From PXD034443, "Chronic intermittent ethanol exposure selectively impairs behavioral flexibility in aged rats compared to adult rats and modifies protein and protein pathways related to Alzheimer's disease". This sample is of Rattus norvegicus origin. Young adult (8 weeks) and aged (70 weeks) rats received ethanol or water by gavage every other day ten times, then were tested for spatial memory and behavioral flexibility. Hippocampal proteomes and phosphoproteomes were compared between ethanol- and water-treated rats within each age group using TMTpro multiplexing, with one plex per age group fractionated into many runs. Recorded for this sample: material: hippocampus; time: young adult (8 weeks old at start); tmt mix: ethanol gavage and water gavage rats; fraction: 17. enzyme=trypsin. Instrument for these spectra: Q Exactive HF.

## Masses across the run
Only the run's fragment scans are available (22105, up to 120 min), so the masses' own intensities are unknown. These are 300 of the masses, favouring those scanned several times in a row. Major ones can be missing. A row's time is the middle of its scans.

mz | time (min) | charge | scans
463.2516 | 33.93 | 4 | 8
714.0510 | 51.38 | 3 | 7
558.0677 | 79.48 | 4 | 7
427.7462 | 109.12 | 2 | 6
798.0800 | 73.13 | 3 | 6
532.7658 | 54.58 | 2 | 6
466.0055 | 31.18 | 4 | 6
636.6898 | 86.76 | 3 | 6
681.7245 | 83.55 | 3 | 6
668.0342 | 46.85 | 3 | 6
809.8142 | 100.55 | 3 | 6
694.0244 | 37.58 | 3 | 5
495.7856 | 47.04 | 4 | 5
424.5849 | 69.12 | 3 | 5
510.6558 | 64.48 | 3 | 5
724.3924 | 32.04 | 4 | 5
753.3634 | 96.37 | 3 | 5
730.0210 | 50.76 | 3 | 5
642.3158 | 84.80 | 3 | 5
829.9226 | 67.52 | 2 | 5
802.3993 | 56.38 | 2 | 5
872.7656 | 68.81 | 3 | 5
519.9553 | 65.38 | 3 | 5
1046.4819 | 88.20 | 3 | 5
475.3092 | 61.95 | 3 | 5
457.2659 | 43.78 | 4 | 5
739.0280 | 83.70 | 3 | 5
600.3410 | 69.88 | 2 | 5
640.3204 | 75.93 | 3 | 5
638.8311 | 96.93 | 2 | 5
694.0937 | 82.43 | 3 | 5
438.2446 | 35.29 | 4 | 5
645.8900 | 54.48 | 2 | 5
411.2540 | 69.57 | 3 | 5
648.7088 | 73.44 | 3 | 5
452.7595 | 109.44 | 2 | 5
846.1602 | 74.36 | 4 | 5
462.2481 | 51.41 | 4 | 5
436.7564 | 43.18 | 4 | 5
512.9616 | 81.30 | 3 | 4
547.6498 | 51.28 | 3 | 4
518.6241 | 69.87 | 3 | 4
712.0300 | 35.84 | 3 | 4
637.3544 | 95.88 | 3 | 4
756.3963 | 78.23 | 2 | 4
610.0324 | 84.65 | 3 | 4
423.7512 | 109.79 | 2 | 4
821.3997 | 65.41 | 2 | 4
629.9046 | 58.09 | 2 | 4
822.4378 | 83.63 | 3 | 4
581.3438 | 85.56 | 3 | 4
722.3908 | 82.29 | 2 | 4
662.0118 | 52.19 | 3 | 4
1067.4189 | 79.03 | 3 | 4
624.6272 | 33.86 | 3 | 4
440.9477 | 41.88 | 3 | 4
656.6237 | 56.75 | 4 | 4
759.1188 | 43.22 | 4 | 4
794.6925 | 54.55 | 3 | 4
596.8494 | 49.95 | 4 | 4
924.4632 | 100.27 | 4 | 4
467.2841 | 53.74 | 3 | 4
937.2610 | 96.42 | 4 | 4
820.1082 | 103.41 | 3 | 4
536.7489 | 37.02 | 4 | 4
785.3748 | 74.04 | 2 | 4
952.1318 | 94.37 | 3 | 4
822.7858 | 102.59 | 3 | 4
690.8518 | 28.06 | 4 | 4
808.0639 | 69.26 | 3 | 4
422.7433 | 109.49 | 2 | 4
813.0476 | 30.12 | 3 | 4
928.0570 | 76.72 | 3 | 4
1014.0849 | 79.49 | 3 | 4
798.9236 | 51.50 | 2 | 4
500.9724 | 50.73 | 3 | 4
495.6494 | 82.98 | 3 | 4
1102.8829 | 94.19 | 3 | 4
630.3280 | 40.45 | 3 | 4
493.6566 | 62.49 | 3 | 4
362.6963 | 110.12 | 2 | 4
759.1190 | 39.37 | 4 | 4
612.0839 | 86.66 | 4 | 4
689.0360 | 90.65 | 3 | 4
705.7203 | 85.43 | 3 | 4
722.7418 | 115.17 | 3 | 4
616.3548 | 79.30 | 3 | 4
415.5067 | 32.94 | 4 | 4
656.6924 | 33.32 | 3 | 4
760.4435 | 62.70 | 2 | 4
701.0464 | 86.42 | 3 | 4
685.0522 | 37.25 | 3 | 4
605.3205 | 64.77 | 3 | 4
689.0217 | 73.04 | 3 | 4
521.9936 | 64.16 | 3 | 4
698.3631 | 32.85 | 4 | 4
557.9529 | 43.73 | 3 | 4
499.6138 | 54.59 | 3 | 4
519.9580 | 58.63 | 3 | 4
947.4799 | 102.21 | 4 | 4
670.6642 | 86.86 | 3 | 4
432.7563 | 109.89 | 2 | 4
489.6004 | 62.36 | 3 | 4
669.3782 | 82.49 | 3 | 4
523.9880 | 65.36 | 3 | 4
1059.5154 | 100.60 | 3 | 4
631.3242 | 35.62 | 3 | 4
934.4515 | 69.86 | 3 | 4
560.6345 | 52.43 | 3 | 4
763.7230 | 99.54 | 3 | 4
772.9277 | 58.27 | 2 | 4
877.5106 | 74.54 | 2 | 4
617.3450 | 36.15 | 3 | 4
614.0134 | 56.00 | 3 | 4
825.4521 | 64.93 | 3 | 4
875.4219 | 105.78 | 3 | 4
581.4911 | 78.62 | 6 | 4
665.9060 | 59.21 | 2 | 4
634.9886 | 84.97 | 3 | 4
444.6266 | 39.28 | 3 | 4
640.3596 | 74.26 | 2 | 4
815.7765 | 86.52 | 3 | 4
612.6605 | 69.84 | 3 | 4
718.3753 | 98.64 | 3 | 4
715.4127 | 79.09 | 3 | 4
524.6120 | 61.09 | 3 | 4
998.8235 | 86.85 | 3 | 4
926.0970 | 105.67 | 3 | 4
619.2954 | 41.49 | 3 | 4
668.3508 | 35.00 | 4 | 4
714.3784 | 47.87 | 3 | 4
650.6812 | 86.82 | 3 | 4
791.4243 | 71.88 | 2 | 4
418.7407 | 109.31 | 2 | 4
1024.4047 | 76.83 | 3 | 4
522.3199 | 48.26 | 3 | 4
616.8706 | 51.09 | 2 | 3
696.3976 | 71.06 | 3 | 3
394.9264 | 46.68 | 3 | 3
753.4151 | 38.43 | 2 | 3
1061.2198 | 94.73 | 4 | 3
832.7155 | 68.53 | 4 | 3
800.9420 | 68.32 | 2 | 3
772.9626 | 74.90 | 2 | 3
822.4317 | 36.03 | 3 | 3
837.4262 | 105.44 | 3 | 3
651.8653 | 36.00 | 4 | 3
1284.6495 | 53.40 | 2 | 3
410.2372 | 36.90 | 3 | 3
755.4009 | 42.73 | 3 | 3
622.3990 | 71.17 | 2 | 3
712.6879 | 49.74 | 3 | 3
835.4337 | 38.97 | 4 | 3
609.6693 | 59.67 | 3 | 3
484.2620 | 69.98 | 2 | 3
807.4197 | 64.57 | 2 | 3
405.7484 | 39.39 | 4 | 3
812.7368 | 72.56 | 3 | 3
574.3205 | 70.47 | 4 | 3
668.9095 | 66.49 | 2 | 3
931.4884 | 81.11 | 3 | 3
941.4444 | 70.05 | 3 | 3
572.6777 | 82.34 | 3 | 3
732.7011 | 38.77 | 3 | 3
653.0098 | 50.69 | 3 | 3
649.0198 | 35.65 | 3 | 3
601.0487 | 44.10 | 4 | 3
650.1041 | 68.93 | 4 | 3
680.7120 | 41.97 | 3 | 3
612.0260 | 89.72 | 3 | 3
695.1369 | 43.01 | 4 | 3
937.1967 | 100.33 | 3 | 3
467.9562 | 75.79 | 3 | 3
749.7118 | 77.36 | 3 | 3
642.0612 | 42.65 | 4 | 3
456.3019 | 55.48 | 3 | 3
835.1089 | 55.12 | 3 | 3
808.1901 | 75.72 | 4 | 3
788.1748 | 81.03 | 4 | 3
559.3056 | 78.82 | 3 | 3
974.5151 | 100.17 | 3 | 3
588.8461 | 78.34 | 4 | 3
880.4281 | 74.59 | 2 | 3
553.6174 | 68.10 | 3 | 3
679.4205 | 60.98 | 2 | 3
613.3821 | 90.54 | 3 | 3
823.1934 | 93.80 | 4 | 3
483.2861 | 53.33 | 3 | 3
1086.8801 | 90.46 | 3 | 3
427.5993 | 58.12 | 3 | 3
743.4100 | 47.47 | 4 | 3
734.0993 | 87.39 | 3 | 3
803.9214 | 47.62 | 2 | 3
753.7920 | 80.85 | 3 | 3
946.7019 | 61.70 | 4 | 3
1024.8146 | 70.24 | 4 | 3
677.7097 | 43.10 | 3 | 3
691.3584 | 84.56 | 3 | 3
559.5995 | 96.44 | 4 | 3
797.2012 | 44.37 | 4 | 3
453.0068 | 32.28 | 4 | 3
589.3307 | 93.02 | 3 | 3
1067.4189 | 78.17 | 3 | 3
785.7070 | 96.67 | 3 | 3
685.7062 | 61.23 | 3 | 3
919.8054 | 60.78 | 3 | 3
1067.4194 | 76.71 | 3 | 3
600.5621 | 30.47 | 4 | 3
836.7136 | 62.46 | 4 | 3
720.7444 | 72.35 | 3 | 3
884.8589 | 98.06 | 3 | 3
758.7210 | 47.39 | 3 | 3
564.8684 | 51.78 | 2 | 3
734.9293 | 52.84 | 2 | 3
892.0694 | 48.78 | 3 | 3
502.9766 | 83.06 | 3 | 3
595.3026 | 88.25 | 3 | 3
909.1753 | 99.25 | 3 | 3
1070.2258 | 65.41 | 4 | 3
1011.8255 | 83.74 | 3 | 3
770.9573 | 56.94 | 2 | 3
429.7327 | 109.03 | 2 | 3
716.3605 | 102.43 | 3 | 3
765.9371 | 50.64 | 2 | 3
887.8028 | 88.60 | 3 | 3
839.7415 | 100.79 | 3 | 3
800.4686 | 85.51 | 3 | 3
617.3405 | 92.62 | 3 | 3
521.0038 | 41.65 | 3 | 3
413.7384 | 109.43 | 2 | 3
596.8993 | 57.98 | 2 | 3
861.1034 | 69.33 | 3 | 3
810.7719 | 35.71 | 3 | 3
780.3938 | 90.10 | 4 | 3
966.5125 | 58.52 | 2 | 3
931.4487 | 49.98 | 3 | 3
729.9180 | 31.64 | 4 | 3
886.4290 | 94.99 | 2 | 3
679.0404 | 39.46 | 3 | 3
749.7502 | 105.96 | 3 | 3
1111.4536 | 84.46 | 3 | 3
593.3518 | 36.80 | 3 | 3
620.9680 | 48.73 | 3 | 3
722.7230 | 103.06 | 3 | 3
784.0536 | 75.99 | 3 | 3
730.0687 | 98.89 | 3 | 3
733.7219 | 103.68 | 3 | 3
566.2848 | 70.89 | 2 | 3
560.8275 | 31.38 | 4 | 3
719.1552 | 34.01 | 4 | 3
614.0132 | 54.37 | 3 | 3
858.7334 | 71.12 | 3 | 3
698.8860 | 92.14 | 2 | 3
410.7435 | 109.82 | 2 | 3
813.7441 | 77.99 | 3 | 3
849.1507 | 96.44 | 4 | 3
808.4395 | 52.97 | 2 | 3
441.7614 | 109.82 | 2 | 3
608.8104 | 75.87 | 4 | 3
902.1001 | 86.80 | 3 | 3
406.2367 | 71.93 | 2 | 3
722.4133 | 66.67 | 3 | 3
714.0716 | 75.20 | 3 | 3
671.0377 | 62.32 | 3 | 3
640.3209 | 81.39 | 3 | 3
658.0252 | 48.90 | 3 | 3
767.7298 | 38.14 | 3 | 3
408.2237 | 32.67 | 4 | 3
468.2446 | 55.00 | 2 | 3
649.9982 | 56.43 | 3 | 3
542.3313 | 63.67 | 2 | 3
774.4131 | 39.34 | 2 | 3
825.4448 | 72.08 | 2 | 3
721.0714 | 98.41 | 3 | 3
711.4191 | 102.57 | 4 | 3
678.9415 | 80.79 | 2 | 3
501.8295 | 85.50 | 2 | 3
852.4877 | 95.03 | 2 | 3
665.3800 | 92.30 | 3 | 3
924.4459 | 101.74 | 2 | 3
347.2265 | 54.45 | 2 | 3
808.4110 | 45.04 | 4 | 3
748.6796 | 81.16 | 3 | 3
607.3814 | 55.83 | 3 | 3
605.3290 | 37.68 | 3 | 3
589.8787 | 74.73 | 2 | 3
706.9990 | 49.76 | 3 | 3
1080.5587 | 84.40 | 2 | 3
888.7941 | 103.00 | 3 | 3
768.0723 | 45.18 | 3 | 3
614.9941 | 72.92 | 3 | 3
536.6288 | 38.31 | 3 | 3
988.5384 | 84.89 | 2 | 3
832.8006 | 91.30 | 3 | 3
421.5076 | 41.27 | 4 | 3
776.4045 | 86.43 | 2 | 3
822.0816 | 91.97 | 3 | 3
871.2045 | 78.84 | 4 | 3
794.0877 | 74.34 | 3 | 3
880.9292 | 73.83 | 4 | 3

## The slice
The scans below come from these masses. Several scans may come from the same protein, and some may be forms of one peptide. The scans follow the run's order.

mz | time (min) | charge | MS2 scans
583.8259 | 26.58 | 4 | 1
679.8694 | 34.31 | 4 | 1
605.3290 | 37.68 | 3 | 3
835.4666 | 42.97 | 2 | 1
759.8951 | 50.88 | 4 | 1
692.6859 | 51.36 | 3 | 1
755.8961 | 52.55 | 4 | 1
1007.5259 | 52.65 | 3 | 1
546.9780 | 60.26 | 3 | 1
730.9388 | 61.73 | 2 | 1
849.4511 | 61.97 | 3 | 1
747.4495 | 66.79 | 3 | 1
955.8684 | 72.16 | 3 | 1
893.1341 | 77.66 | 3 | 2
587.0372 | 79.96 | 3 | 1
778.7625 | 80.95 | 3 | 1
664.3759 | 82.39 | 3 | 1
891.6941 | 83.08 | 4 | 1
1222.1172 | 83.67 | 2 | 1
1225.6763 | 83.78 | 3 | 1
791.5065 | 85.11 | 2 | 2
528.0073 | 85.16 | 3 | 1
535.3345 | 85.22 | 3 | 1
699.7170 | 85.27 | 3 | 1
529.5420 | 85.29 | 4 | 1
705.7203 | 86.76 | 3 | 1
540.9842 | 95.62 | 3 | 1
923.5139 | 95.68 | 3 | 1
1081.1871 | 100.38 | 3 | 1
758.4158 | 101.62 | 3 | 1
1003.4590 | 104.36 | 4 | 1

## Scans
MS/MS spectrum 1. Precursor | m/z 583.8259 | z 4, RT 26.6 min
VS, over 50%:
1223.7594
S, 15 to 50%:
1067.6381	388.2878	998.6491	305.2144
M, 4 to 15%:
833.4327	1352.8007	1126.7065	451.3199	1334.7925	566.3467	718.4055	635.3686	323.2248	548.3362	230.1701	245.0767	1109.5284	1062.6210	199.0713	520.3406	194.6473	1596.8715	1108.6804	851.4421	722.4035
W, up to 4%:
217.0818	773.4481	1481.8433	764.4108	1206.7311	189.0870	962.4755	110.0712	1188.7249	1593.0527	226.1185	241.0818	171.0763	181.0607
Matches:
* ESSK[TMTpro]DEEPQK[TMTpro]DK[TMTpro] [99%]
Peaks accounted for:
mz,ion
189.09,a(2)
199.07,b(2)-H2O
217.08,b(2)
226.12,internal PQ
245.08,internal DE
305.21,tag ion
451.32,y(1)
520.34,internal SK[TMTpro]
548.34,y(2)-H2O
566.35,y(2)
635.37,internal SK[TMTpro]D
718.41,b(4)-H2O
722.40,internal SSK[TMTpro]D
764.41,internal SK[TMTpro]DE
773.45,internal PQK[TMTpro]D
833.43,b(5)-H2O
851.44,b(5)
962.48,b(6)-H2O
998.65,y(3)
1109.53,b(7)
1126.71,y(4)
1206.73,y(5)-NH3
1223.76,y(5)
1334.79,y(6)-H2O
1352.80,y(6)
1481.84,y(7)
1596.87,y(8)

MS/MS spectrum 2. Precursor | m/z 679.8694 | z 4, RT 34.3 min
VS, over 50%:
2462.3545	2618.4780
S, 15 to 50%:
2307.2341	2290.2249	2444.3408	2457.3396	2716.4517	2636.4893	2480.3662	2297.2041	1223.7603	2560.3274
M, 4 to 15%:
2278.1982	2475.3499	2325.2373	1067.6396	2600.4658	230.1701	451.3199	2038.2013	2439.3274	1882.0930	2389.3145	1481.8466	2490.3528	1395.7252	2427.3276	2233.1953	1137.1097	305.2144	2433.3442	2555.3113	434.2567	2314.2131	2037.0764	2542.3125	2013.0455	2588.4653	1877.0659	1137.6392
Matches:
* [TMTpro]-ES[Phospho]SK[TMTpro]DEEPQK[TMTpro]DK[TMTpro] [45%]
* [TMTpro]-ESS[Phospho]K[TMTpro]DEEPQK[TMTpro]DK[TMTpro] [30%]
Positional isomers that this scan does not fully resolve.
Fragments explained for the leading candidate:
mz,ion
305.21,tag ion
434.26,b(1)
451.32,y(1)
1137.64,b(5)-H3PO4
1223.76,y(5)
1395.73,b(7)-H3PO4
1481.85,y(7)
2716.45,parent

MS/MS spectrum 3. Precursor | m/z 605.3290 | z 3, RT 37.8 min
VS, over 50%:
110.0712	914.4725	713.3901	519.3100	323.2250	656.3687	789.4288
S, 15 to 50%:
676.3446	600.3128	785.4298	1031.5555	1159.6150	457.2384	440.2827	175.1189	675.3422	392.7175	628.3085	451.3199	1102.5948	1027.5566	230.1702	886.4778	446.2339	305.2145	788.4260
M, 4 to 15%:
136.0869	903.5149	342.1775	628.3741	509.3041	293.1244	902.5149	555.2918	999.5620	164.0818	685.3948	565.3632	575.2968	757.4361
Matches:
* [TMTpro]-VDHGAEIITQSPSR [99%]
Peaks accounted for:
mz,ion
110.07,immonium H
175.12,y(1)
305.21,tag ion
342.18,y(3)-NH3
392.72,b(5) 2+
446.23,y(4)
457.24,b(6) 2+
519.31,b(2)
628.37,a(3)
656.37,b(3)
675.34,y(6)
685.39,a(4)
713.39,b(4)
788.43,y(7)

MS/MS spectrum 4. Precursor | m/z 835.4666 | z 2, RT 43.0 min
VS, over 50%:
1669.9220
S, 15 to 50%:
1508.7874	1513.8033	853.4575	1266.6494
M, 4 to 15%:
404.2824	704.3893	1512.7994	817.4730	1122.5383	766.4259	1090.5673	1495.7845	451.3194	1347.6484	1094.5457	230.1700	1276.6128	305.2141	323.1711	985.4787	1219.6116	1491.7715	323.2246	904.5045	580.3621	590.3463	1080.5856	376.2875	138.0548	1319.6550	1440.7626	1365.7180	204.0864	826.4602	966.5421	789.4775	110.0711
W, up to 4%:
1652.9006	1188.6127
Matches:
* [TMTpro]-VGENISGEEK[TMTpro] [99%]
Peaks accounted for:
mz,ion
305.21,tag ion
376.29,a(1)
404.28,b(1)
451.32,y(1)
580.36,y(2)
590.35,b(3)
704.39,b(4)
766.43,y(4)
789.48,a(5)
817.47,b(5)
826.46,parent-H2O 2+
853.46,y(5)
904.50,b(6)
966.54,y(6)
1080.59,y(7)
1090.57,b(8)
1219.61,b(9)
1266.65,y(9)
1669.92,parent

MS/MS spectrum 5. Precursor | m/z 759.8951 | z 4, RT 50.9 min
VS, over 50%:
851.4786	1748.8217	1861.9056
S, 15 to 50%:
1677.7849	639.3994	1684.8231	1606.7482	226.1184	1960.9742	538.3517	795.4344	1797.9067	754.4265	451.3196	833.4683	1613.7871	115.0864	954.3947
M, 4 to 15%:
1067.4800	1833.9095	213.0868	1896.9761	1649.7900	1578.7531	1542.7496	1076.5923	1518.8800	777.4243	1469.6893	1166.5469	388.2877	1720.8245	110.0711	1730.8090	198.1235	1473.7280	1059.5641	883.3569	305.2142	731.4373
Matches:
* M[Oxidation]QSK[TMTpro]PGEDFEHAALVPQPDTSK[TMTpro] [99%]
Peaks accounted for:
mz,ion
110.07,immonium H
198.12,internal PQ-CO
213.09,internal PD
226.12,internal PQ
305.21,tag ion
451.32,y(1)
538.35,y(2)
639.40,y(3)
731.44,b(4)-CH4SO
754.43,y(4)
777.42,b(4)-H2O
795.43,b(4)
833.47,y(5)-H2O
851.48,y(5)
1059.56,y(7)-NH3
1076.59,y(7)
1469.69,b(10)
1542.75,b(11)-CH4SO
1578.75,a(11)
1606.75,b(11)
1613.79,b(12)-CH4SO
1649.79,a(12)
1677.78,b(12)
1684.82,b(13)-CH4SO
1720.82,a(13)
1730.81,b(13)-H2O
1748.82,b(13)
1797.91,b(14)-CH4SO
1833.91,a(14)
1861.91,b(14)
1896.98,b(15)-CH4SO
1960.97,b(15)

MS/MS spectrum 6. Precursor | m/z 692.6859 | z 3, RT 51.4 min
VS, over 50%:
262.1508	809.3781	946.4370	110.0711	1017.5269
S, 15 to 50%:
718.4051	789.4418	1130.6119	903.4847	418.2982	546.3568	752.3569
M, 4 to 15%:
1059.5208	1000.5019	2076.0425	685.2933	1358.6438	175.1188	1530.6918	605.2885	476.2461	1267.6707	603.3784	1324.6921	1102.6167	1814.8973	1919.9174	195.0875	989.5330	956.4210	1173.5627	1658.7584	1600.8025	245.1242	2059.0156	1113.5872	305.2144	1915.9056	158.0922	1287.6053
Matches:
* [TMTpro]-LQGDANNLHGFEVDSR [99%]
Peaks accounted for:
mz,ion
110.07,immonium H
158.09,y(1)-NH3
175.12,y(1)
195.09,internal HG
245.12,y(2)-NH3
262.15,y(2)
305.21,tag ion
418.30,b(1)
476.25,y(4)
546.36,b(2)
603.38,b(3)
605.29,y(5)
718.41,b(4)
752.36,y(6)
789.44,b(5)
809.38,y(7)
903.48,b(6)
946.44,y(8)
989.53,a(7)
1000.50,b(7)-NH3
1017.53,b(7)
1059.52,y(9)
1102.62,a(8)
1113.59,b(8)-NH3
1130.61,b(8)
1173.56,y(10)
1267.67,b(9)
1287.61,y(11)
1324.69,b(10)
1358.64,y(12)
1530.69,y(14)
1600.80,b(12)
1658.76,y(15)
1814.90,b(14)
2076.04,parent

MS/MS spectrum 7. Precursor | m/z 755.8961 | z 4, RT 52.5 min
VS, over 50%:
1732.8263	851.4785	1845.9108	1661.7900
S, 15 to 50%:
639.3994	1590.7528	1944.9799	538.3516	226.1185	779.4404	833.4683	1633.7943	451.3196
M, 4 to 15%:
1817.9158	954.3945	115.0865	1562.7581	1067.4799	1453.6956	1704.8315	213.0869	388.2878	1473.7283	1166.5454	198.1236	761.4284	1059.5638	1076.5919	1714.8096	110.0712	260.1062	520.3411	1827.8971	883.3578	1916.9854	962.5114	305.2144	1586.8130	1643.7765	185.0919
Compared with scan 5, the neutral mass is about 16.00 Da lighter. Recurring here: that scan's y(1), y(2), y(3), y(5) and y(7). Shifted by that mass: that scan's b(4) to 779.44, b(10) to 1453.70, b(11) to 1590.75, b(12) to 1661.79, b(13) to 1732.83.
Matches:
* MQSK[TMTpro]PGEDFEHAALVPQPDTSK[TMTpro] [99%]
Peaks accounted for:
mz,ion
110.07,immonium H
185.09,internal PD-CO
198.12,internal PQ-CO
213.09,internal PD
226.12,internal PQ
260.11,b(2)
305.21,tag ion
451.32,y(1)
520.34,y(2)-H2O
538.35,y(2)
639.40,y(3)
761.43,b(4)-H2O
779.44,b(4)
833.47,y(5)-H2O
851.48,y(5)
962.51,y(6)-NH3
1059.56,y(7)-NH3
1076.59,y(7)
1453.70,b(10)
1562.76,a(11)
1590.75,b(11)
1633.79,a(12)
1643.78,b(12)-H2O
1661.79,b(12)
1704.83,a(13)
1714.81,b(13)-H2O
1732.83,b(13)
1817.92,a(14)
1827.90,b(14)-H2O
1845.91,b(14)
1916.99,a(15)
1944.98,b(15)

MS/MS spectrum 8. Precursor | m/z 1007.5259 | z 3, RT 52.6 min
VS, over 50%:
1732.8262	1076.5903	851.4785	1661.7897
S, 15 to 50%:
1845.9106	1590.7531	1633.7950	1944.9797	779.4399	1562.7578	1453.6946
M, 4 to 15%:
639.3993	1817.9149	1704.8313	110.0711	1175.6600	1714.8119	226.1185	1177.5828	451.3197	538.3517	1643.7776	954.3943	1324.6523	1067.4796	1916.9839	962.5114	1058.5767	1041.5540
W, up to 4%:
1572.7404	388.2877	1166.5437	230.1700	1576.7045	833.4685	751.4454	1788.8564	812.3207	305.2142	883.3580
Same neutral mass as scan 7, at another charge and at about the same time. The peaks in common include that scan's b(13), b(14), b(15), y(1), y(2), y(3), y(5) and y(7).
Matches:
* MQSK[TMTpro]PGEDFEHAALVPQPDTSK[TMTpro] [99%]
Peaks accounted for:
mz,ion
110.07,immonium H
226.12,internal PQ
305.21,tag ion
451.32,y(1)
538.35,y(2)
639.40,y(3)
751.45,a(4)
779.44,b(4)
833.47,y(5)-H2O
851.48,y(5)
962.51,y(6)-NH3
1058.58,y(7)-H2O
1076.59,y(7)
1175.66,y(8)
1177.58,b(8)
1324.65,b(9)
1453.69,b(10)
1562.76,a(11)
1572.74,b(11)-H2O
1590.75,b(11)
1633.80,a(12)
1643.78,b(12)-H2O
1661.79,b(12)
1704.83,a(13)
1714.81,b(13)-H2O
1732.83,b(13)
1817.91,a(14)
1845.91,b(14)
1916.98,a(15)
1944.98,b(15)

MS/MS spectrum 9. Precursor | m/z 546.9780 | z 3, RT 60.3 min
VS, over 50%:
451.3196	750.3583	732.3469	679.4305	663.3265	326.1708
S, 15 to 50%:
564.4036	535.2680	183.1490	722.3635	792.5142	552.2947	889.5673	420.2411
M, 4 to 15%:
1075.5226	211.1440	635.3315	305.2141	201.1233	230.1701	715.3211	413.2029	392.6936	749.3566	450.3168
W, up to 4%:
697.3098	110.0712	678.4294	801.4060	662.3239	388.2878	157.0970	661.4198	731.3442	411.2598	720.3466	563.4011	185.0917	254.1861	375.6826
Matches:
* [TMTpro]-DDQSPLDIK[TMTpro] [99%]
Peaks accounted for:
mz,ion
157.10,internal SP-CO
183.15,internal PL-CO
185.09,internal SP
211.14,internal PL
305.21,tag ion
326.17,internal PLD
413.20,internal SPLD
420.24,b(1)
451.32,y(1)
535.27,b(2)
564.40,y(2)
635.33,a(3)
661.42,y(3)-H2O
663.33,b(3)
679.43,y(3)
722.36,a(4)
732.35,b(4)-H2O
750.36,b(4)
792.51,y(4)
889.57,y(5)
1075.52,b(7)

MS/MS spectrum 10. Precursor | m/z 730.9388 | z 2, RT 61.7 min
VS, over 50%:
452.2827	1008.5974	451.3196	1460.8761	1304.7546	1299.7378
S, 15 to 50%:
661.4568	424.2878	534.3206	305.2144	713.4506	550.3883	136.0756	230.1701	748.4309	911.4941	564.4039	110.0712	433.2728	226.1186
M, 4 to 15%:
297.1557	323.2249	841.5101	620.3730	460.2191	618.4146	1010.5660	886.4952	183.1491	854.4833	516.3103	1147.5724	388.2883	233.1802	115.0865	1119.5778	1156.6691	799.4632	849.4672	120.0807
Matches:
* [TMTpro]-FPAQYVK[TMTpro] [75%]
Peaks accounted for:
mz,ion
120.08,immonium F
136.08,immonium Y
297.16,internal PAQ
305.21,tag ion
424.29,a(1)
451.32,y(1)
452.28,b(1)
460.22,internal PAQY
550.39,y(2)
620.37,b(3)
713.45,y(3)
748.43,b(4)
841.51,y(4)
911.49,b(5)
1010.57,b(6)
1460.88,parent

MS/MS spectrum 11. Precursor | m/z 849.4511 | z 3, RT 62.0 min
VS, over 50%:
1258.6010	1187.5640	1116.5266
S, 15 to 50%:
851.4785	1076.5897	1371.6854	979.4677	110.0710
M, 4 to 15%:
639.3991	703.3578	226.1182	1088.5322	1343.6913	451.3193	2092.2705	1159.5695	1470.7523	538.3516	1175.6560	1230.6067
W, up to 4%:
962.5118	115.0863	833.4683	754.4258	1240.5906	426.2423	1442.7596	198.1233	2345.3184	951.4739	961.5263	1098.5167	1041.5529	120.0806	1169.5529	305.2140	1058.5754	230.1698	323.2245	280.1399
Against scan 7, the neutral mass is about 474.22 Da lighter. Shared peaks include scan 7's y(1), y(2), y(3), y(5) and y(7). Moved by the same mass: that scan's b(10) to 979.47 (b(6) here), b(11) to 1116.53 (b(7) here), b(12) to 1187.56 (b(8) here), b(13) to 1258.60 (b(9) here), b(14) to 1371.69 (b(10) here).
Matches:
* [TMTpro]-PGEDFEHAALVPQPDTSK[TMTpro] [99%]
Peaks accounted for:
mz,ion
110.07,immonium H
120.08,immonium F
198.12,internal PQ-CO
226.12,internal PQ
280.14,internal HAA
305.21,tag ion
426.24,y(5) 2+
451.32,y(1)
538.35,y(2)
639.40,y(3)
703.36,b(4)
754.43,y(4)
833.47,y(5)-H2O
851.48,y(5)
951.47,a(6)
961.53,y(6)-H2O
962.51,y(6)-NH3
979.47,b(6)
1058.58,y(7)-H2O
1076.59,y(7)
1088.53,a(7)
1098.52,b(7)-H2O
1116.53,b(7)
1159.57,a(8)
1169.55,b(8)-H2O
1175.66,y(8)
1187.56,b(8)
1230.61,a(9)
1240.59,b(9)-H2O
1258.60,b(9)
1343.69,a(10)
1371.69,b(10)
1442.76,a(11)
1470.75,b(11)

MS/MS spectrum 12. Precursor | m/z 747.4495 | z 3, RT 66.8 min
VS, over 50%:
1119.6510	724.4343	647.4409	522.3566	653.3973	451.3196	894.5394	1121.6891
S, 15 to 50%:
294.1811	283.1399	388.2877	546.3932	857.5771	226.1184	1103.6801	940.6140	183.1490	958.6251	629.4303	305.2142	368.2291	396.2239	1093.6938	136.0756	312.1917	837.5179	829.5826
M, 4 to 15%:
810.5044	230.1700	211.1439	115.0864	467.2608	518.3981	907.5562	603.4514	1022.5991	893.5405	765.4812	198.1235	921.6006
Matches:
* K[TMTpro]LTPITYPQGLAMAK[TMTpro] [98%]
Peaks accounted for:
mz,ion
136.08,immonium Y
183.15,internal PI-CO
198.12,internal PQ-CO
211.14,internal PI
226.12,internal PQ
283.14,internal PQG
294.18,internal LTP-H2O
305.21,tag ion
312.19,internal LTP
396.22,internal PQGL
451.32,y(1)
467.26,internal PQGLA
518.40,a(2)
522.36,y(2)
546.39,b(2)
629.43,b(3)-H2O
647.44,b(3)
653.40,y(3)
724.43,y(4)
829.58,a(5)
837.52,y(5)
857.58,b(5)
894.54,y(6)
940.61,b(6)-H2O
958.63,b(6)
1022.60,y(7)
1093.69,a(7)
1103.68,b(7)-H2O
1119.65,y(8)
1121.69,b(7)

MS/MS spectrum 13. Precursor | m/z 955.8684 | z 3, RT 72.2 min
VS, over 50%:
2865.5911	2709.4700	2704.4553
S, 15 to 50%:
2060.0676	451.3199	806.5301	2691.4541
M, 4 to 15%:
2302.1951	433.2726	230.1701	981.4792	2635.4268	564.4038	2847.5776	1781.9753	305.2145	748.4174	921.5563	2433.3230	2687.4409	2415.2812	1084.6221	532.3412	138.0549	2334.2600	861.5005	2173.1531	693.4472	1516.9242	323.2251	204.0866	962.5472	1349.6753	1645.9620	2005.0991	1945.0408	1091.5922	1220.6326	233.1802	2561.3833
Matches:
* [TMTpro]-QVSELTEEEK[TMTpro]YDLELK[TMTpro] [99%]
Peaks accounted for:
mz,ion
305.21,tag ion
433.27,b(1)
451.32,y(1)
532.34,b(2)
564.40,y(2)
693.45,y(3)
748.42,b(4)
806.53,y(4)
861.50,b(5)
921.56,y(5)
962.55,b(6)
1084.62,y(6)
1091.59,b(7)
1220.63,b(8)
1349.68,b(9)
1516.92,y(7)
1645.96,y(8)
1781.98,b(10)
1945.04,b(11)
2005.10,y(11)
2060.07,b(12)
2173.15,b(13)
2302.20,b(14)
2334.26,y(14)
2415.28,b(15)
2433.32,y(15)
2865.59,parent

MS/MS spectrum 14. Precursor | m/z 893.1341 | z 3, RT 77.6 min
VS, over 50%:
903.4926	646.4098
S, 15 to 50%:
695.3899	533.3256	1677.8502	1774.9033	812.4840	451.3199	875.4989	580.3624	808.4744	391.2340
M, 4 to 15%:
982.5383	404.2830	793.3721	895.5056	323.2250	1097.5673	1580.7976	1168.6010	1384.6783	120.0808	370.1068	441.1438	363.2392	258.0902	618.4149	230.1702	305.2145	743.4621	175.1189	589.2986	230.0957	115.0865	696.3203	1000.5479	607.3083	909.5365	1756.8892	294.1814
Matches:
* [TMTpro]-VEIPC[Carbamidomethyl]PPPVSEADSSIDEK[TMTpro] [99%]
Peaks accounted for:
mz,ion
230.10,internal PC[Carbamidomethyl]-CO
258.09,internal PC[Carbamidomethyl]
294.18,internal PPV
305.21,tag ion
391.23,internal PPPV
404.28,b(1)
451.32,y(1)
533.33,b(2)
580.36,y(2)
607.31,internal PPPVSE
618.41,a(3)
646.41,b(3)
695.39,y(3)
743.46,b(4)
808.47,y(4)
875.50,a(5)
895.51,y(5)
903.49,b(5)
982.54,y(6)
1000.55,b(6)
1097.57,y(7)
1168.60,y(8)
1384.68,y(10)
1580.80,y(12)
1677.85,y(13)
1756.89,y(14)-H2O
1774.90,y(14)

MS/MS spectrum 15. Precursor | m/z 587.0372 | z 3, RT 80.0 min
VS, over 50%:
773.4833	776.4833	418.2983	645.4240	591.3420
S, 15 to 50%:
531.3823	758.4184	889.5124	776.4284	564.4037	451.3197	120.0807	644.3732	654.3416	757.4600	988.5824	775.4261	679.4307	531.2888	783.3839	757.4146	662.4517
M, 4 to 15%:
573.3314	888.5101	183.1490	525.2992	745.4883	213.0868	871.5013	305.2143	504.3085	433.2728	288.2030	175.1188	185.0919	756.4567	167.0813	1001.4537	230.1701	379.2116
Matches:
* [TMTpro]-LINQPLPDLK[TMTpro] [99%]
Peaks accounted for:
mz,ion
185.09,internal PD-CO
213.09,internal PD
305.21,tag ion
418.30,b(1)
451.32,y(1)
531.38,b(2)
564.40,y(2)
645.42,b(3)
679.43,y(3)
745.49,a(4)
756.46,b(4)-NH3
773.48,b(4)
776.48,y(4)

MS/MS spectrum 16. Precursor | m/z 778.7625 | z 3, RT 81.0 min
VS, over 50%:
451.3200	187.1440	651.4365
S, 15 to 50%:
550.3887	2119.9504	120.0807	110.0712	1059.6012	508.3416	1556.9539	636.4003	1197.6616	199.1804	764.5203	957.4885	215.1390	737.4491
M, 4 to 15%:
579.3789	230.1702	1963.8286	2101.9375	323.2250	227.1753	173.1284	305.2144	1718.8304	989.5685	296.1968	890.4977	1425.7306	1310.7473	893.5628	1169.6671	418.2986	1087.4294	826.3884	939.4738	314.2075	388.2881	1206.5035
Matches:
* LISLTDENALAGNEELTVK[TMTpro] [90%]
Peaks accounted for:
mz,ion
199.18,a(2)
227.18,b(2)
296.20,b(3)-H2O
305.21,tag ion
314.21,b(3)
451.32,y(1)
550.39,y(2)
651.44,y(3)
764.52,y(4)
893.56,y(5)
939.47,b(9)-H2O
957.49,b(9)

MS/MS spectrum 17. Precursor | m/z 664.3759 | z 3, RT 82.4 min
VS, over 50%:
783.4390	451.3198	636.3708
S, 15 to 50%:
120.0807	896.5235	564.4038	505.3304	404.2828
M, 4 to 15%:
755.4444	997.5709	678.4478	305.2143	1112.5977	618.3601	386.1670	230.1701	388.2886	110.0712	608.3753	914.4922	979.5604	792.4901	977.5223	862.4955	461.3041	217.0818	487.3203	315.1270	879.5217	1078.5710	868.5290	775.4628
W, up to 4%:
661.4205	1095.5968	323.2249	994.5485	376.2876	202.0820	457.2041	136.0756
Matches:
* [TMTpro]-VTMFLTDSNNIK[TMTpro] [99%]
Peaks accounted for:
mz,ion
120.08,immonium F
202.08,internal SN
217.08,internal TD
305.21,tag ion
376.29,a(1)
404.28,b(1)
451.32,y(1)
487.32,b(2)-H2O
505.33,b(2)
564.40,y(2)
608.38,a(3)
618.36,b(3)-H2O
636.37,b(3)
661.42,y(3)-NH3
678.45,y(3)
755.44,a(4)
775.46,y(4)-NH3
783.44,b(4)
792.49,y(4)
862.50,y(5)-NH3
868.53,a(5)
879.52,y(5)
896.52,b(5)
977.52,y(6)-NH3
979.56,b(6)-H2O
994.55,y(6)
997.57,b(6)
1078.57,y(7)-NH3
1095.60,y(7)
1112.60,b(7)

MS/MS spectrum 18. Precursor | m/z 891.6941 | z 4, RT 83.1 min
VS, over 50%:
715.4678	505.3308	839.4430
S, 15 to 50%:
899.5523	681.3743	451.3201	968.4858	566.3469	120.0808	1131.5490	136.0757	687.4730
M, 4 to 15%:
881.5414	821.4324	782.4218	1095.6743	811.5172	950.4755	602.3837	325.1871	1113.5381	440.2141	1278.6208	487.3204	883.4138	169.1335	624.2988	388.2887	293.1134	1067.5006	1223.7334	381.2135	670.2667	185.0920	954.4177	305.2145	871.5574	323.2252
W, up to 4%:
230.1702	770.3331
Matches:
* [TMTpro]-TVPLPSPVQDSENLSGESGSFYEGTDDK[TMTpro] [99%]
Peaks accounted for:
mz,ion
120.08,immonium F
136.08,immonium Y
185.09,internal PS
293.11,internal YE
305.21,tag ion
325.19,internal PVQ
381.21,internal PSPV
440.21,internal PVQD
451.32,y(1)
487.32,b(2)-H2O
505.33,b(2)
566.35,y(2)
602.38,b(3)
624.30,internal PSPVQD
681.37,y(3)
687.47,a(4)
715.47,b(4)
782.42,y(4)
821.43,y(5)-H2O
839.44,y(5)
871.56,a(6)
881.54,b(6)-H2O
899.55,b(6)
950.48,y(6)-H2O
968.49,y(6)
1095.67,b(8)
1113.54,y(7)-H2O
1131.55,y(7)
1223.73,b(9)
1278.62,y(8)

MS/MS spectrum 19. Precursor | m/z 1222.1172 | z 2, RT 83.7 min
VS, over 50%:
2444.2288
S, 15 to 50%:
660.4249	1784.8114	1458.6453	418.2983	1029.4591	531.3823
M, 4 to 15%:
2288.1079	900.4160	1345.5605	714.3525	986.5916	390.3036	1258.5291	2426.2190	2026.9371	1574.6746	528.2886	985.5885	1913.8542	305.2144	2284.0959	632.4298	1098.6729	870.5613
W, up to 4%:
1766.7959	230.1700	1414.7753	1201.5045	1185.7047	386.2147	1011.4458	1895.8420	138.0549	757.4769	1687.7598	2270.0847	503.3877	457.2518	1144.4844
Matches:
* [TMTpro]-LLEPLDLSGGDEGEGEAAGGPR [99%]
Peaks accounted for:
mz,ion
305.21,tag ion
386.21,y(4)
390.30,a(1)
418.30,b(1)
457.25,y(5)
503.39,a(2)
528.29,y(6)
531.38,b(2)
632.43,a(3)
660.42,b(3)
714.35,y(8)
757.48,b(4)
870.56,b(5)
900.42,y(10)
985.59,b(6)
1011.45,y(11)-H2O
1029.46,y(11)
1098.67,b(7)
1144.48,y(12)
1185.70,b(8)
1201.50,y(13)
1258.53,y(14)
1345.56,y(15)
1414.78,b(11)
1458.65,y(16)
1766.80,y(19)-NH3

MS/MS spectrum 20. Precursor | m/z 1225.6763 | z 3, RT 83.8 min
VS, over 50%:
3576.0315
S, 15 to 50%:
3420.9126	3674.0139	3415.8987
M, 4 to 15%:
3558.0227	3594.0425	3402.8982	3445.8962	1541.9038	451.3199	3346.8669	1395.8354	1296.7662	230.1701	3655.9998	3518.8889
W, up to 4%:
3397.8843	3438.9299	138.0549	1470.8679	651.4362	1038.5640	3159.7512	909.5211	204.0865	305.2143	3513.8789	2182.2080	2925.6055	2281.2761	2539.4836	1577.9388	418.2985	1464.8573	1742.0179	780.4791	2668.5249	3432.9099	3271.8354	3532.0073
Matches:
* [TMTpro]-LEETSK[TMTpro]VS[Phospho]IEETVAK[TMTpro]EEESLK[TMTpro] [95%]
Peaks accounted for:
mz,ion
305.21,tag ion
418.30,b(1)
451.32,y(1)
651.44,y(3)
780.48,y(4)
909.52,y(5)
1038.56,y(6)
1296.77,b(6)
1395.84,b(7)
1464.86,b(8)-H3PO4
1470.87,y(7)
1541.90,y(8)
1577.94,b(9)-H3PO4
1742.02,y(10)
2182.21,y(14)-H3PO4
2281.28,y(15)-H3PO4
2539.48,b(15)-H3PO4
2668.52,b(16)-H3PO4
3159.75,y(20)-H3PO4

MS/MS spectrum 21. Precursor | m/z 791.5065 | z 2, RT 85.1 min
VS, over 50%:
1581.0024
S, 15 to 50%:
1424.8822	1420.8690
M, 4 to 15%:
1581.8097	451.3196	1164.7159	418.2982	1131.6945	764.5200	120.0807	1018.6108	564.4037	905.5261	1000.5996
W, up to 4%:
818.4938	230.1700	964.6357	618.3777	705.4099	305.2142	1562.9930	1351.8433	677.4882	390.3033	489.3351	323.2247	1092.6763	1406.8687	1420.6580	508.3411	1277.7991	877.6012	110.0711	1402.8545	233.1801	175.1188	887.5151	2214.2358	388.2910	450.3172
Matches:
* [TMTpro]-IAESLSLLK[TMTpro] [99%]
Peaks accounted for:
mz,ion
305.21,tag ion
390.30,a(1)
418.30,b(1)
451.32,y(1)
489.34,b(2)
564.40,y(2)
618.38,b(3)
677.49,y(3)
705.41,b(4)
764.52,y(4)
818.49,b(5)
877.60,y(5)
887.52,b(6)-H2O
905.53,b(6)
964.64,y(6)
1000.60,b(7)-H2O
1018.61,b(7)
1131.69,b(8)
1164.72,y(8)

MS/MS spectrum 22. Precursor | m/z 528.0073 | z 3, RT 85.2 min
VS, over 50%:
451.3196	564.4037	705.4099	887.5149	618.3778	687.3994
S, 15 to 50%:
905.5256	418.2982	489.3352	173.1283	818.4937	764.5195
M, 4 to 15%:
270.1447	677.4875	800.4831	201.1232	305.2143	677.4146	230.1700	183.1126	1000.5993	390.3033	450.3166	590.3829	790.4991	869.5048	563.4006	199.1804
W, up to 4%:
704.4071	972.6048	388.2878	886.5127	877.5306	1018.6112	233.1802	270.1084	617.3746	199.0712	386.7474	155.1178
The same neutral mass as scan 21, in a different charge state and at about the same time. Recurring here: that scan's b(4), b(5), b(6), b(7), y(1), y(2), y(3) and y(4).
Matches:
* [TMTpro]-IAESLSLLK[TMTpro] [99%]
Peaks accounted for:
mz,ion
173.13,internal SL-CO
183.11,internal SL-H2O
201.12,internal SL
305.21,tag ion
390.30,a(1)
418.30,b(1)
451.32,y(1)
489.34,b(2)
564.40,y(2)
590.38,a(3)
618.38,b(3)
677.41,a(4)
677.49,y(3)
687.40,b(4)-H2O
705.41,b(4)
764.52,y(4)
790.50,a(5)
800.48,b(5)-H2O
818.49,b(5)
877.53,a(6)
887.51,b(6)-H2O
905.53,b(6)
1000.60,b(7)-H2O
1018.61,b(7)

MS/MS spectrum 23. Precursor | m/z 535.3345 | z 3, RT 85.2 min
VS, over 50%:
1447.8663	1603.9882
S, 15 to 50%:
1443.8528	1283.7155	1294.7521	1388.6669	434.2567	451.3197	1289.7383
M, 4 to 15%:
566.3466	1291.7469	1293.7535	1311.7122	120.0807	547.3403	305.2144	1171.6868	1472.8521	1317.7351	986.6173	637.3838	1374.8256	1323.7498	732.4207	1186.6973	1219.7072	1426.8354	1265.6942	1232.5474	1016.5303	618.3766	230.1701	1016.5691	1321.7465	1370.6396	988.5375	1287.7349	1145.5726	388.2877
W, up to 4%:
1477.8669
Matches: unidentified

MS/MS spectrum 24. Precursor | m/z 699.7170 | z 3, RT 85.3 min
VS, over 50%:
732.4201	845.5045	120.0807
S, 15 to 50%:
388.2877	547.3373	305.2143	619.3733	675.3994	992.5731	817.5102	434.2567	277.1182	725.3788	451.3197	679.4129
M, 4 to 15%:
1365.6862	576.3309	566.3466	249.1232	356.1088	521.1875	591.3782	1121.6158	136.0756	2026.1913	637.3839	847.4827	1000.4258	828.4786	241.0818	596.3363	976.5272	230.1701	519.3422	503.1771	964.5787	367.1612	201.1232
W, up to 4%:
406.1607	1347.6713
Matches:
* [TMTpro]-EIQGLFEED[Dehydrated]IADK[TMTpro] [65%]
* [TMTpro]-EIQGLFEE[Dehydrated]DIADK[TMTpro] [5%]
Positional isomers that this scan does not fully resolve.
Fragments explained for the leading candidate:
mz,ion
120.08,immonium F
249.12,internal FE-CO
277.12,internal FE
305.21,tag ion
356.11,internal EED[Dehydrated]
406.16,internal FEE
434.26,b(1)
451.32,y(1)
503.18,internal FEED[Dehydrated]
519.34,a(2)
547.34,b(2)
566.35,y(2)
619.37,y(3)-H2O
637.38,y(3)
675.40,b(3)
732.42,b(4)
817.51,a(5)
828.48,b(5)-NH3
845.50,b(5)
847.48,y(5)
964.58,a(6)
976.53,y(6)
992.57,b(6)
1121.62,b(7)
1347.67,b(9)

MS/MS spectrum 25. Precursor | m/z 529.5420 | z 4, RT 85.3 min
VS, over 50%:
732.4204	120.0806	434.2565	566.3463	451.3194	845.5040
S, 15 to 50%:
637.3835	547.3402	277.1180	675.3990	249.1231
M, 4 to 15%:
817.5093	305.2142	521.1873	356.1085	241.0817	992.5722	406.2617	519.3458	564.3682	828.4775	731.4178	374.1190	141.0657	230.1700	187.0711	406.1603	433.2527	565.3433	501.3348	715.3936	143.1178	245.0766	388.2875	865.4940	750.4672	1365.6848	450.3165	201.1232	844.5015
Matches:
* [TMTpro]-EIQGLFEEDIADK[TMTpro] [99%]
Peaks accounted for:
mz,ion
120.08,immonium F
187.07,internal AD
245.08,internal ED
249.12,internal FE-CO
277.12,internal FE
305.21,tag ion
356.11,internal EED-H2O
374.12,internal EED
406.16,internal FEE
406.26,a(1)
433.25,y(5) 2+
434.26,b(1)
451.32,y(1)
519.35,a(2)
521.19,internal FEED
547.34,b(2)
566.35,y(2)
637.38,y(3)
675.40,b(3)
715.39,b(4)-NH3
732.42,b(4)
750.47,y(4)
817.51,a(5)
828.48,b(5)-NH3
845.50,b(5)
865.49,y(5)
992.57,b(6)
1365.68,b(9)

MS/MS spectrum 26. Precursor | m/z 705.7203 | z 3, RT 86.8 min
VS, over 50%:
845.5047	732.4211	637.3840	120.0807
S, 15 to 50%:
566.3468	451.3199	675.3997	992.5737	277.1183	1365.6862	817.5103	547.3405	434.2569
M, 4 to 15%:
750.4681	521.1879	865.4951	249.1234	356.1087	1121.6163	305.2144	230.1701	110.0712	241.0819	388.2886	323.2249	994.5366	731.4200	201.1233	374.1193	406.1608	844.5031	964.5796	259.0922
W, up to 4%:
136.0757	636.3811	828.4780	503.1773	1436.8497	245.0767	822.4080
The same neutral mass as scan 25, in a different charge state. The peaks in common include that scan's b(5), b(6), b(9), y(1), y(2), y(3), y(4) and y(5).
Matches:
* [TMTpro]-EIQGLFEEDIADK[TMTpro] [99%]
Peaks accounted for:
mz,ion
120.08,immonium F
241.08,internal EE-H2O
245.08,internal ED
249.12,internal FE-CO
259.09,internal EE
277.12,internal FE
305.21,tag ion
356.11,internal EED-H2O
374.12,internal EED
406.16,internal FEE
434.26,b(1)
451.32,y(1)
521.19,internal FEED
547.34,b(2)
566.35,y(2)
637.38,y(3)
675.40,b(3)
732.42,b(4)
750.47,y(4)
817.51,a(5)
828.48,b(5)-NH3
845.50,b(5)
865.50,y(5)
964.58,a(6)
992.57,b(6)
994.54,y(6)
1121.62,b(7)
1365.69,b(9)

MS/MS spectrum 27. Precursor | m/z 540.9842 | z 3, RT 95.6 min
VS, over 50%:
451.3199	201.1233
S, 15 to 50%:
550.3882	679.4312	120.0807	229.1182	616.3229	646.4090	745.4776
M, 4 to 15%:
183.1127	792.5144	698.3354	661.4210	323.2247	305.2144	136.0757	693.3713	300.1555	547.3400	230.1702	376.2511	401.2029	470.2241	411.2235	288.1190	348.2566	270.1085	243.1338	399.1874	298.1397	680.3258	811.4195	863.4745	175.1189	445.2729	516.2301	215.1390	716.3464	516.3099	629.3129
Matches:
* DLATDLSLIEVK[TMTpro] [99%]
Peaks accounted for:
mz,ion
201.12,a(2)
215.14,internal IE-CO
229.12,b(2)
243.13,internal IE
270.11,internal ATD-H2O
288.12,internal ATD
300.16,b(3)
305.21,tag ion
401.20,b(4)
451.32,y(1)
516.23,b(5)
550.39,y(2)
629.31,b(6)
661.42,y(3)-H2O
679.43,y(3)
698.34,b(7)-H2O
716.35,b(7)
792.51,y(4)
811.42,b(8)-H2O

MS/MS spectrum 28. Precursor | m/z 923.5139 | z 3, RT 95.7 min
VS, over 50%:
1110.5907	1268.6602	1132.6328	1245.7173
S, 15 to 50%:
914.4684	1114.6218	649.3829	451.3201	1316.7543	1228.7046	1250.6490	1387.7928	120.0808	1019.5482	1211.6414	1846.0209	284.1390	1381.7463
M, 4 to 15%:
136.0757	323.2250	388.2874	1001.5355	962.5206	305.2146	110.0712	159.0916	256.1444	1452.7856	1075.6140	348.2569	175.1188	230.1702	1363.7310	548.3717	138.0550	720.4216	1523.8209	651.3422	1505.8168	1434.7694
Matches:
* K[TMTpro]TDPWSLLAALGTPVPSDLQAQR [99%]
Peaks accounted for:
mz,ion
159.09,immonium W
175.12,y(1)
256.14,internal PW-CO
284.14,internal PW
305.21,tag ion
649.38,b(3)
914.47,y(8)
1001.54,b(6)-H2O
1019.55,b(6)
1110.59,y(10)
1114.62,b(7)-H2O
1132.63,b(7)
1211.64,y(11)
1245.72,b(8)
1250.65,y(12)-H2O
1268.66,y(12)
1316.75,b(9)
1363.73,y(13)-H2O
1381.75,y(13)
1387.79,b(10)
1434.77,y(14)-H2O
1452.79,y(14)
1505.82,y(15)-H2O
1523.82,y(15)

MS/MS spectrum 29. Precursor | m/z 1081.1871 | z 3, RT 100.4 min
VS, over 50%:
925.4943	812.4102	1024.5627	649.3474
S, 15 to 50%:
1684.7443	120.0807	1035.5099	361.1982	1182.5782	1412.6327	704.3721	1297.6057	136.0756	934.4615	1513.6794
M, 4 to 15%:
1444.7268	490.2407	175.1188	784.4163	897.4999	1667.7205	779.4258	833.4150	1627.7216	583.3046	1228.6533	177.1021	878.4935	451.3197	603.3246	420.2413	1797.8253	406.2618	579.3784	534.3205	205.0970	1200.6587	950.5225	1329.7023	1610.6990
Matches:
* [TMTpro]-TQDYIVGFTDLGNTDDFTTETLEWR [99%]
Peaks accounted for:
mz,ion
120.08,immonium F
136.08,immonium Y
175.12,y(1)
177.10,internal GF-CO
205.10,internal GF
361.20,y(2)
406.26,b(1)
490.24,y(3)
534.32,b(2)
603.32,y(4)
649.35,b(3)
704.37,y(5)
784.42,a(4)
812.41,b(4)
833.42,y(6)
897.50,a(5)
925.49,b(5)
934.46,y(7)
1024.56,b(6)
1035.51,y(8)
1182.58,y(9)
1200.66,a(8)
1228.65,b(8)
1297.61,y(10)
1329.70,b(9)
1412.63,y(11)
1444.73,b(10)
1513.68,y(12)
1610.70,y(13)-NH3
1627.72,y(13)
1667.72,y(14)-NH3
1684.74,y(14)
1797.83,y(15)

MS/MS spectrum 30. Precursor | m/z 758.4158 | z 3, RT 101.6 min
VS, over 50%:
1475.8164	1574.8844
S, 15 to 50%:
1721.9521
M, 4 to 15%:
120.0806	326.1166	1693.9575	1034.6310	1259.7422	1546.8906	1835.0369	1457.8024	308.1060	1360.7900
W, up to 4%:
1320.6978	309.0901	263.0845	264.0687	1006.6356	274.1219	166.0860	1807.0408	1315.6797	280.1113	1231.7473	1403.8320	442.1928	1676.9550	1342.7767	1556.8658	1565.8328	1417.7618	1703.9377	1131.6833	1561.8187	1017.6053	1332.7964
Matches:
* [TMTpro]-LRPLSYPQTDVFLIC[Carbamidomethyl]F [99%]
Peaks accounted for:
mz,ion
120.08,immonium F
166.09,y(1)
274.12,internal IC[Carbamidomethyl]
308.11,y(2)-H2O
326.12,y(2)
442.19,internal PQTD
1006.64,a(6)
1017.61,b(6)-NH3
1034.63,b(6)
1131.68,b(7)
1231.75,a(8)
1259.74,b(8)
1332.80,a(9)
1342.78,b(9)-H2O
1360.79,b(9)
1457.80,b(10)-H2O
1475.82,b(10)
1546.89,a(11)
1556.87,b(11)-H2O
1574.88,b(11)
1693.96,a(12)
1703.94,b(12)-H2O
1721.95,b(12)
1807.04,a(13)
1835.04,b(13)

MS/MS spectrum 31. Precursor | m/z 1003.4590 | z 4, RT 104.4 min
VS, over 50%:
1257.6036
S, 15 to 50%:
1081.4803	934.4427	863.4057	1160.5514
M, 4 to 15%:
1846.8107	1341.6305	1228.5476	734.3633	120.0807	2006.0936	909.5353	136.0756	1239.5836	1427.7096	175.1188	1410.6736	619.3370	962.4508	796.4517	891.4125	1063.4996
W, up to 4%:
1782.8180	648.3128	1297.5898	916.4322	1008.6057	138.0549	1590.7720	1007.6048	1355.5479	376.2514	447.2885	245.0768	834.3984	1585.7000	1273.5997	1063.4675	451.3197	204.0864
Matches:
* [TMTpro]-AAGDDEAM[Oxidation]FIDENFC[Carbamidomethyl]TALEYGLPPTAGWGMGIDR [99%]
Peaks accounted for:
mz,ion
120.08,immonium F
136.08,immonium Y
175.12,y(1)
245.08,internal DE
376.25,b(1)
447.29,b(2)
619.34,b(4)
648.31,y(6)
734.36,b(5)
834.40,y(7)
863.41,b(6)
891.41,y(8)
916.43,b(7)-H2O
934.44,b(7)
962.45,y(9)
1063.47,b(8)-H2O
1063.50,y(10)
1081.48,b(8)
1160.55,y(11)
1228.55,b(9)
1239.58,y(12)-H2O
1257.60,y(12)
1341.63,b(10)
1410.67,y(14)-NH3
1427.71,y(14)
1585.70,b(12)
1590.77,y(15)
1782.82,b(14)-CH4SO
1846.81,b(14)

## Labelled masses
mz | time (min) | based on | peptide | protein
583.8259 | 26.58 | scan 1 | ESSK[TMTpro]DEEPQK[TMTpro]DK[TMTpro] | Map2
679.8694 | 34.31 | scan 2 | [TMTpro]-ES[Phospho]SK[TMTpro]DEEPQK[TMTpro]DK[TMTpro] (only a guess) | Map2, if the peptide is right
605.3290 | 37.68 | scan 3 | [TMTpro]-VDHGAEIITQSPSR | Map2
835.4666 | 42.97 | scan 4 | [TMTpro]-VGENISGEEK[TMTpro] | Map2
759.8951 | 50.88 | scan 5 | M[Oxidation]QSK[TMTpro]PGEDFEHAALVPQPDTSK[TMTpro] | Map2
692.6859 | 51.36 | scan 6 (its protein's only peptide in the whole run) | [TMTpro]-LQGDANNLHGFEVDSR | Polr2h (rests on one peptide)
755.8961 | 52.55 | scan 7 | MQSK[TMTpro]PGEDFEHAALVPQPDTSK[TMTpro] | Map2
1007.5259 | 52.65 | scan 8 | MQSK[TMTpro]PGEDFEHAALVPQPDTSK[TMTpro] | Map2
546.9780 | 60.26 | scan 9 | [TMTpro]-DDQSPLDIK[TMTpro] | Map2
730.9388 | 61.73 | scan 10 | [TMTpro]-FPAQYVK[TMTpro] (uncertain) | Skic2, if the peptide is right
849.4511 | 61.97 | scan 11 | [TMTpro]-PGEDFEHAALVPQPDTSK[TMTpro] | Map2
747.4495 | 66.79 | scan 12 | K[TMTpro]LTPITYPQGLAMAK[TMTpro] | Rac1
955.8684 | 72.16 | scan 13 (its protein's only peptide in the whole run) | [TMTpro]-QVSELTEEEK[TMTpro]YDLELK[TMTpro] | Mrps7 (rests on one peptide)
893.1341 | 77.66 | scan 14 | [TMTpro]-VEIPC[Carbamidomethyl]PPPVSEADSSIDEK[TMTpro] | Map2
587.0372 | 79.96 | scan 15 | [TMTpro]-LINQPLPDLK[TMTpro] | Map2
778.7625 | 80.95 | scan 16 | LISLTDENALAGNEELTVK[TMTpro] | Hsp90b1
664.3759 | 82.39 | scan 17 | [TMTpro]-VTMFLTDSNNIK[TMTpro] | Kars1
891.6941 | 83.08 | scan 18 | [TMTpro]-TVPLPSPVQDSENLSGESGSFYEGTDDK[TMTpro] | Map2
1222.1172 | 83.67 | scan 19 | [TMTpro]-LLEPLDLSGGDEGEGEAAGGPR | Skic2
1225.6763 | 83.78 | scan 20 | [TMTpro]-LEETSK[TMTpro]VS[Phospho]IEETVAK[TMTpro]EEESLK[TMTpro] | Map2
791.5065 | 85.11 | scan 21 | [TMTpro]-IAESLSLLK[TMTpro] | Opa1
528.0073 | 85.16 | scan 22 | [TMTpro]-IAESLSLLK[TMTpro] | Opa1
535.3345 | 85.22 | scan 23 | unknown | -
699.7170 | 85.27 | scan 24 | [TMTpro]-EIQGLFEED[Dehydrated]IADK[TMTpro] (uncertain) | Map2, if the peptide is right
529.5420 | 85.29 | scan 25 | [TMTpro]-EIQGLFEEDIADK[TMTpro] | Map2
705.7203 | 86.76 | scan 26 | [TMTpro]-EIQGLFEEDIADK[TMTpro] | Map2
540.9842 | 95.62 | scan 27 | DLATDLSLIEVK[TMTpro] | Map2
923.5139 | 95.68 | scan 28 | K[TMTpro]TDPWSLLAALGTPVPSDLQAQR | Skic2
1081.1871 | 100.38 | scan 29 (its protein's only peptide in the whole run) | [TMTpro]-TQDYIVGFTDLGNTDDFTTETLEWR | Txndc9 (rests on one peptide)
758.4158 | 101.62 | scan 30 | [TMTpro]-LRPLSYPQTDVFLIC[Carbamidomethyl]F | Rac1
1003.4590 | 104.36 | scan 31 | [TMTpro]-AAGDDEAM[Oxidation]FIDENFC[Carbamidomethyl]TALEYGLPPTAGWGMGIDR | Kars1

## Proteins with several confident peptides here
- Scans 1, 3, 4, 5, 7, 8, 9, 11, 14, 15, 18, 20, 25, 26 and 27: 12 peptides of Microtubule-associated protein 2 (Map2, P15146). These scans cover residues 184-205, 365-376, 404-413, 442-462, 532-544, 879-906, 910-921, 1048-1056, 1178-1196, 1665-1674 and 1806-1819 of its 1861 residues. Scans 2 and 24 may belong here too.
- Scans 12 and 30: 2 peptides of Ras-related C3 botulinum toxin substrate 1 (Rac1, Q6RUV5). These scans cover residues 67-82 and 133-147 of its 192 residues.
- Scans 17 and 31: 2 peptides of Lysine--tRNA ligase (Kars1, Q5XIM7). These scans cover residues 549-594 of its 626 residues.
- Scans 19 and 28: 2 peptides of SKI2 subunit of superkiller complex (Skic2, A0ABK0KVJ4). These scans cover residues 84-106 and 214-235 of its 1244 residues. Scan 10 may belong here too.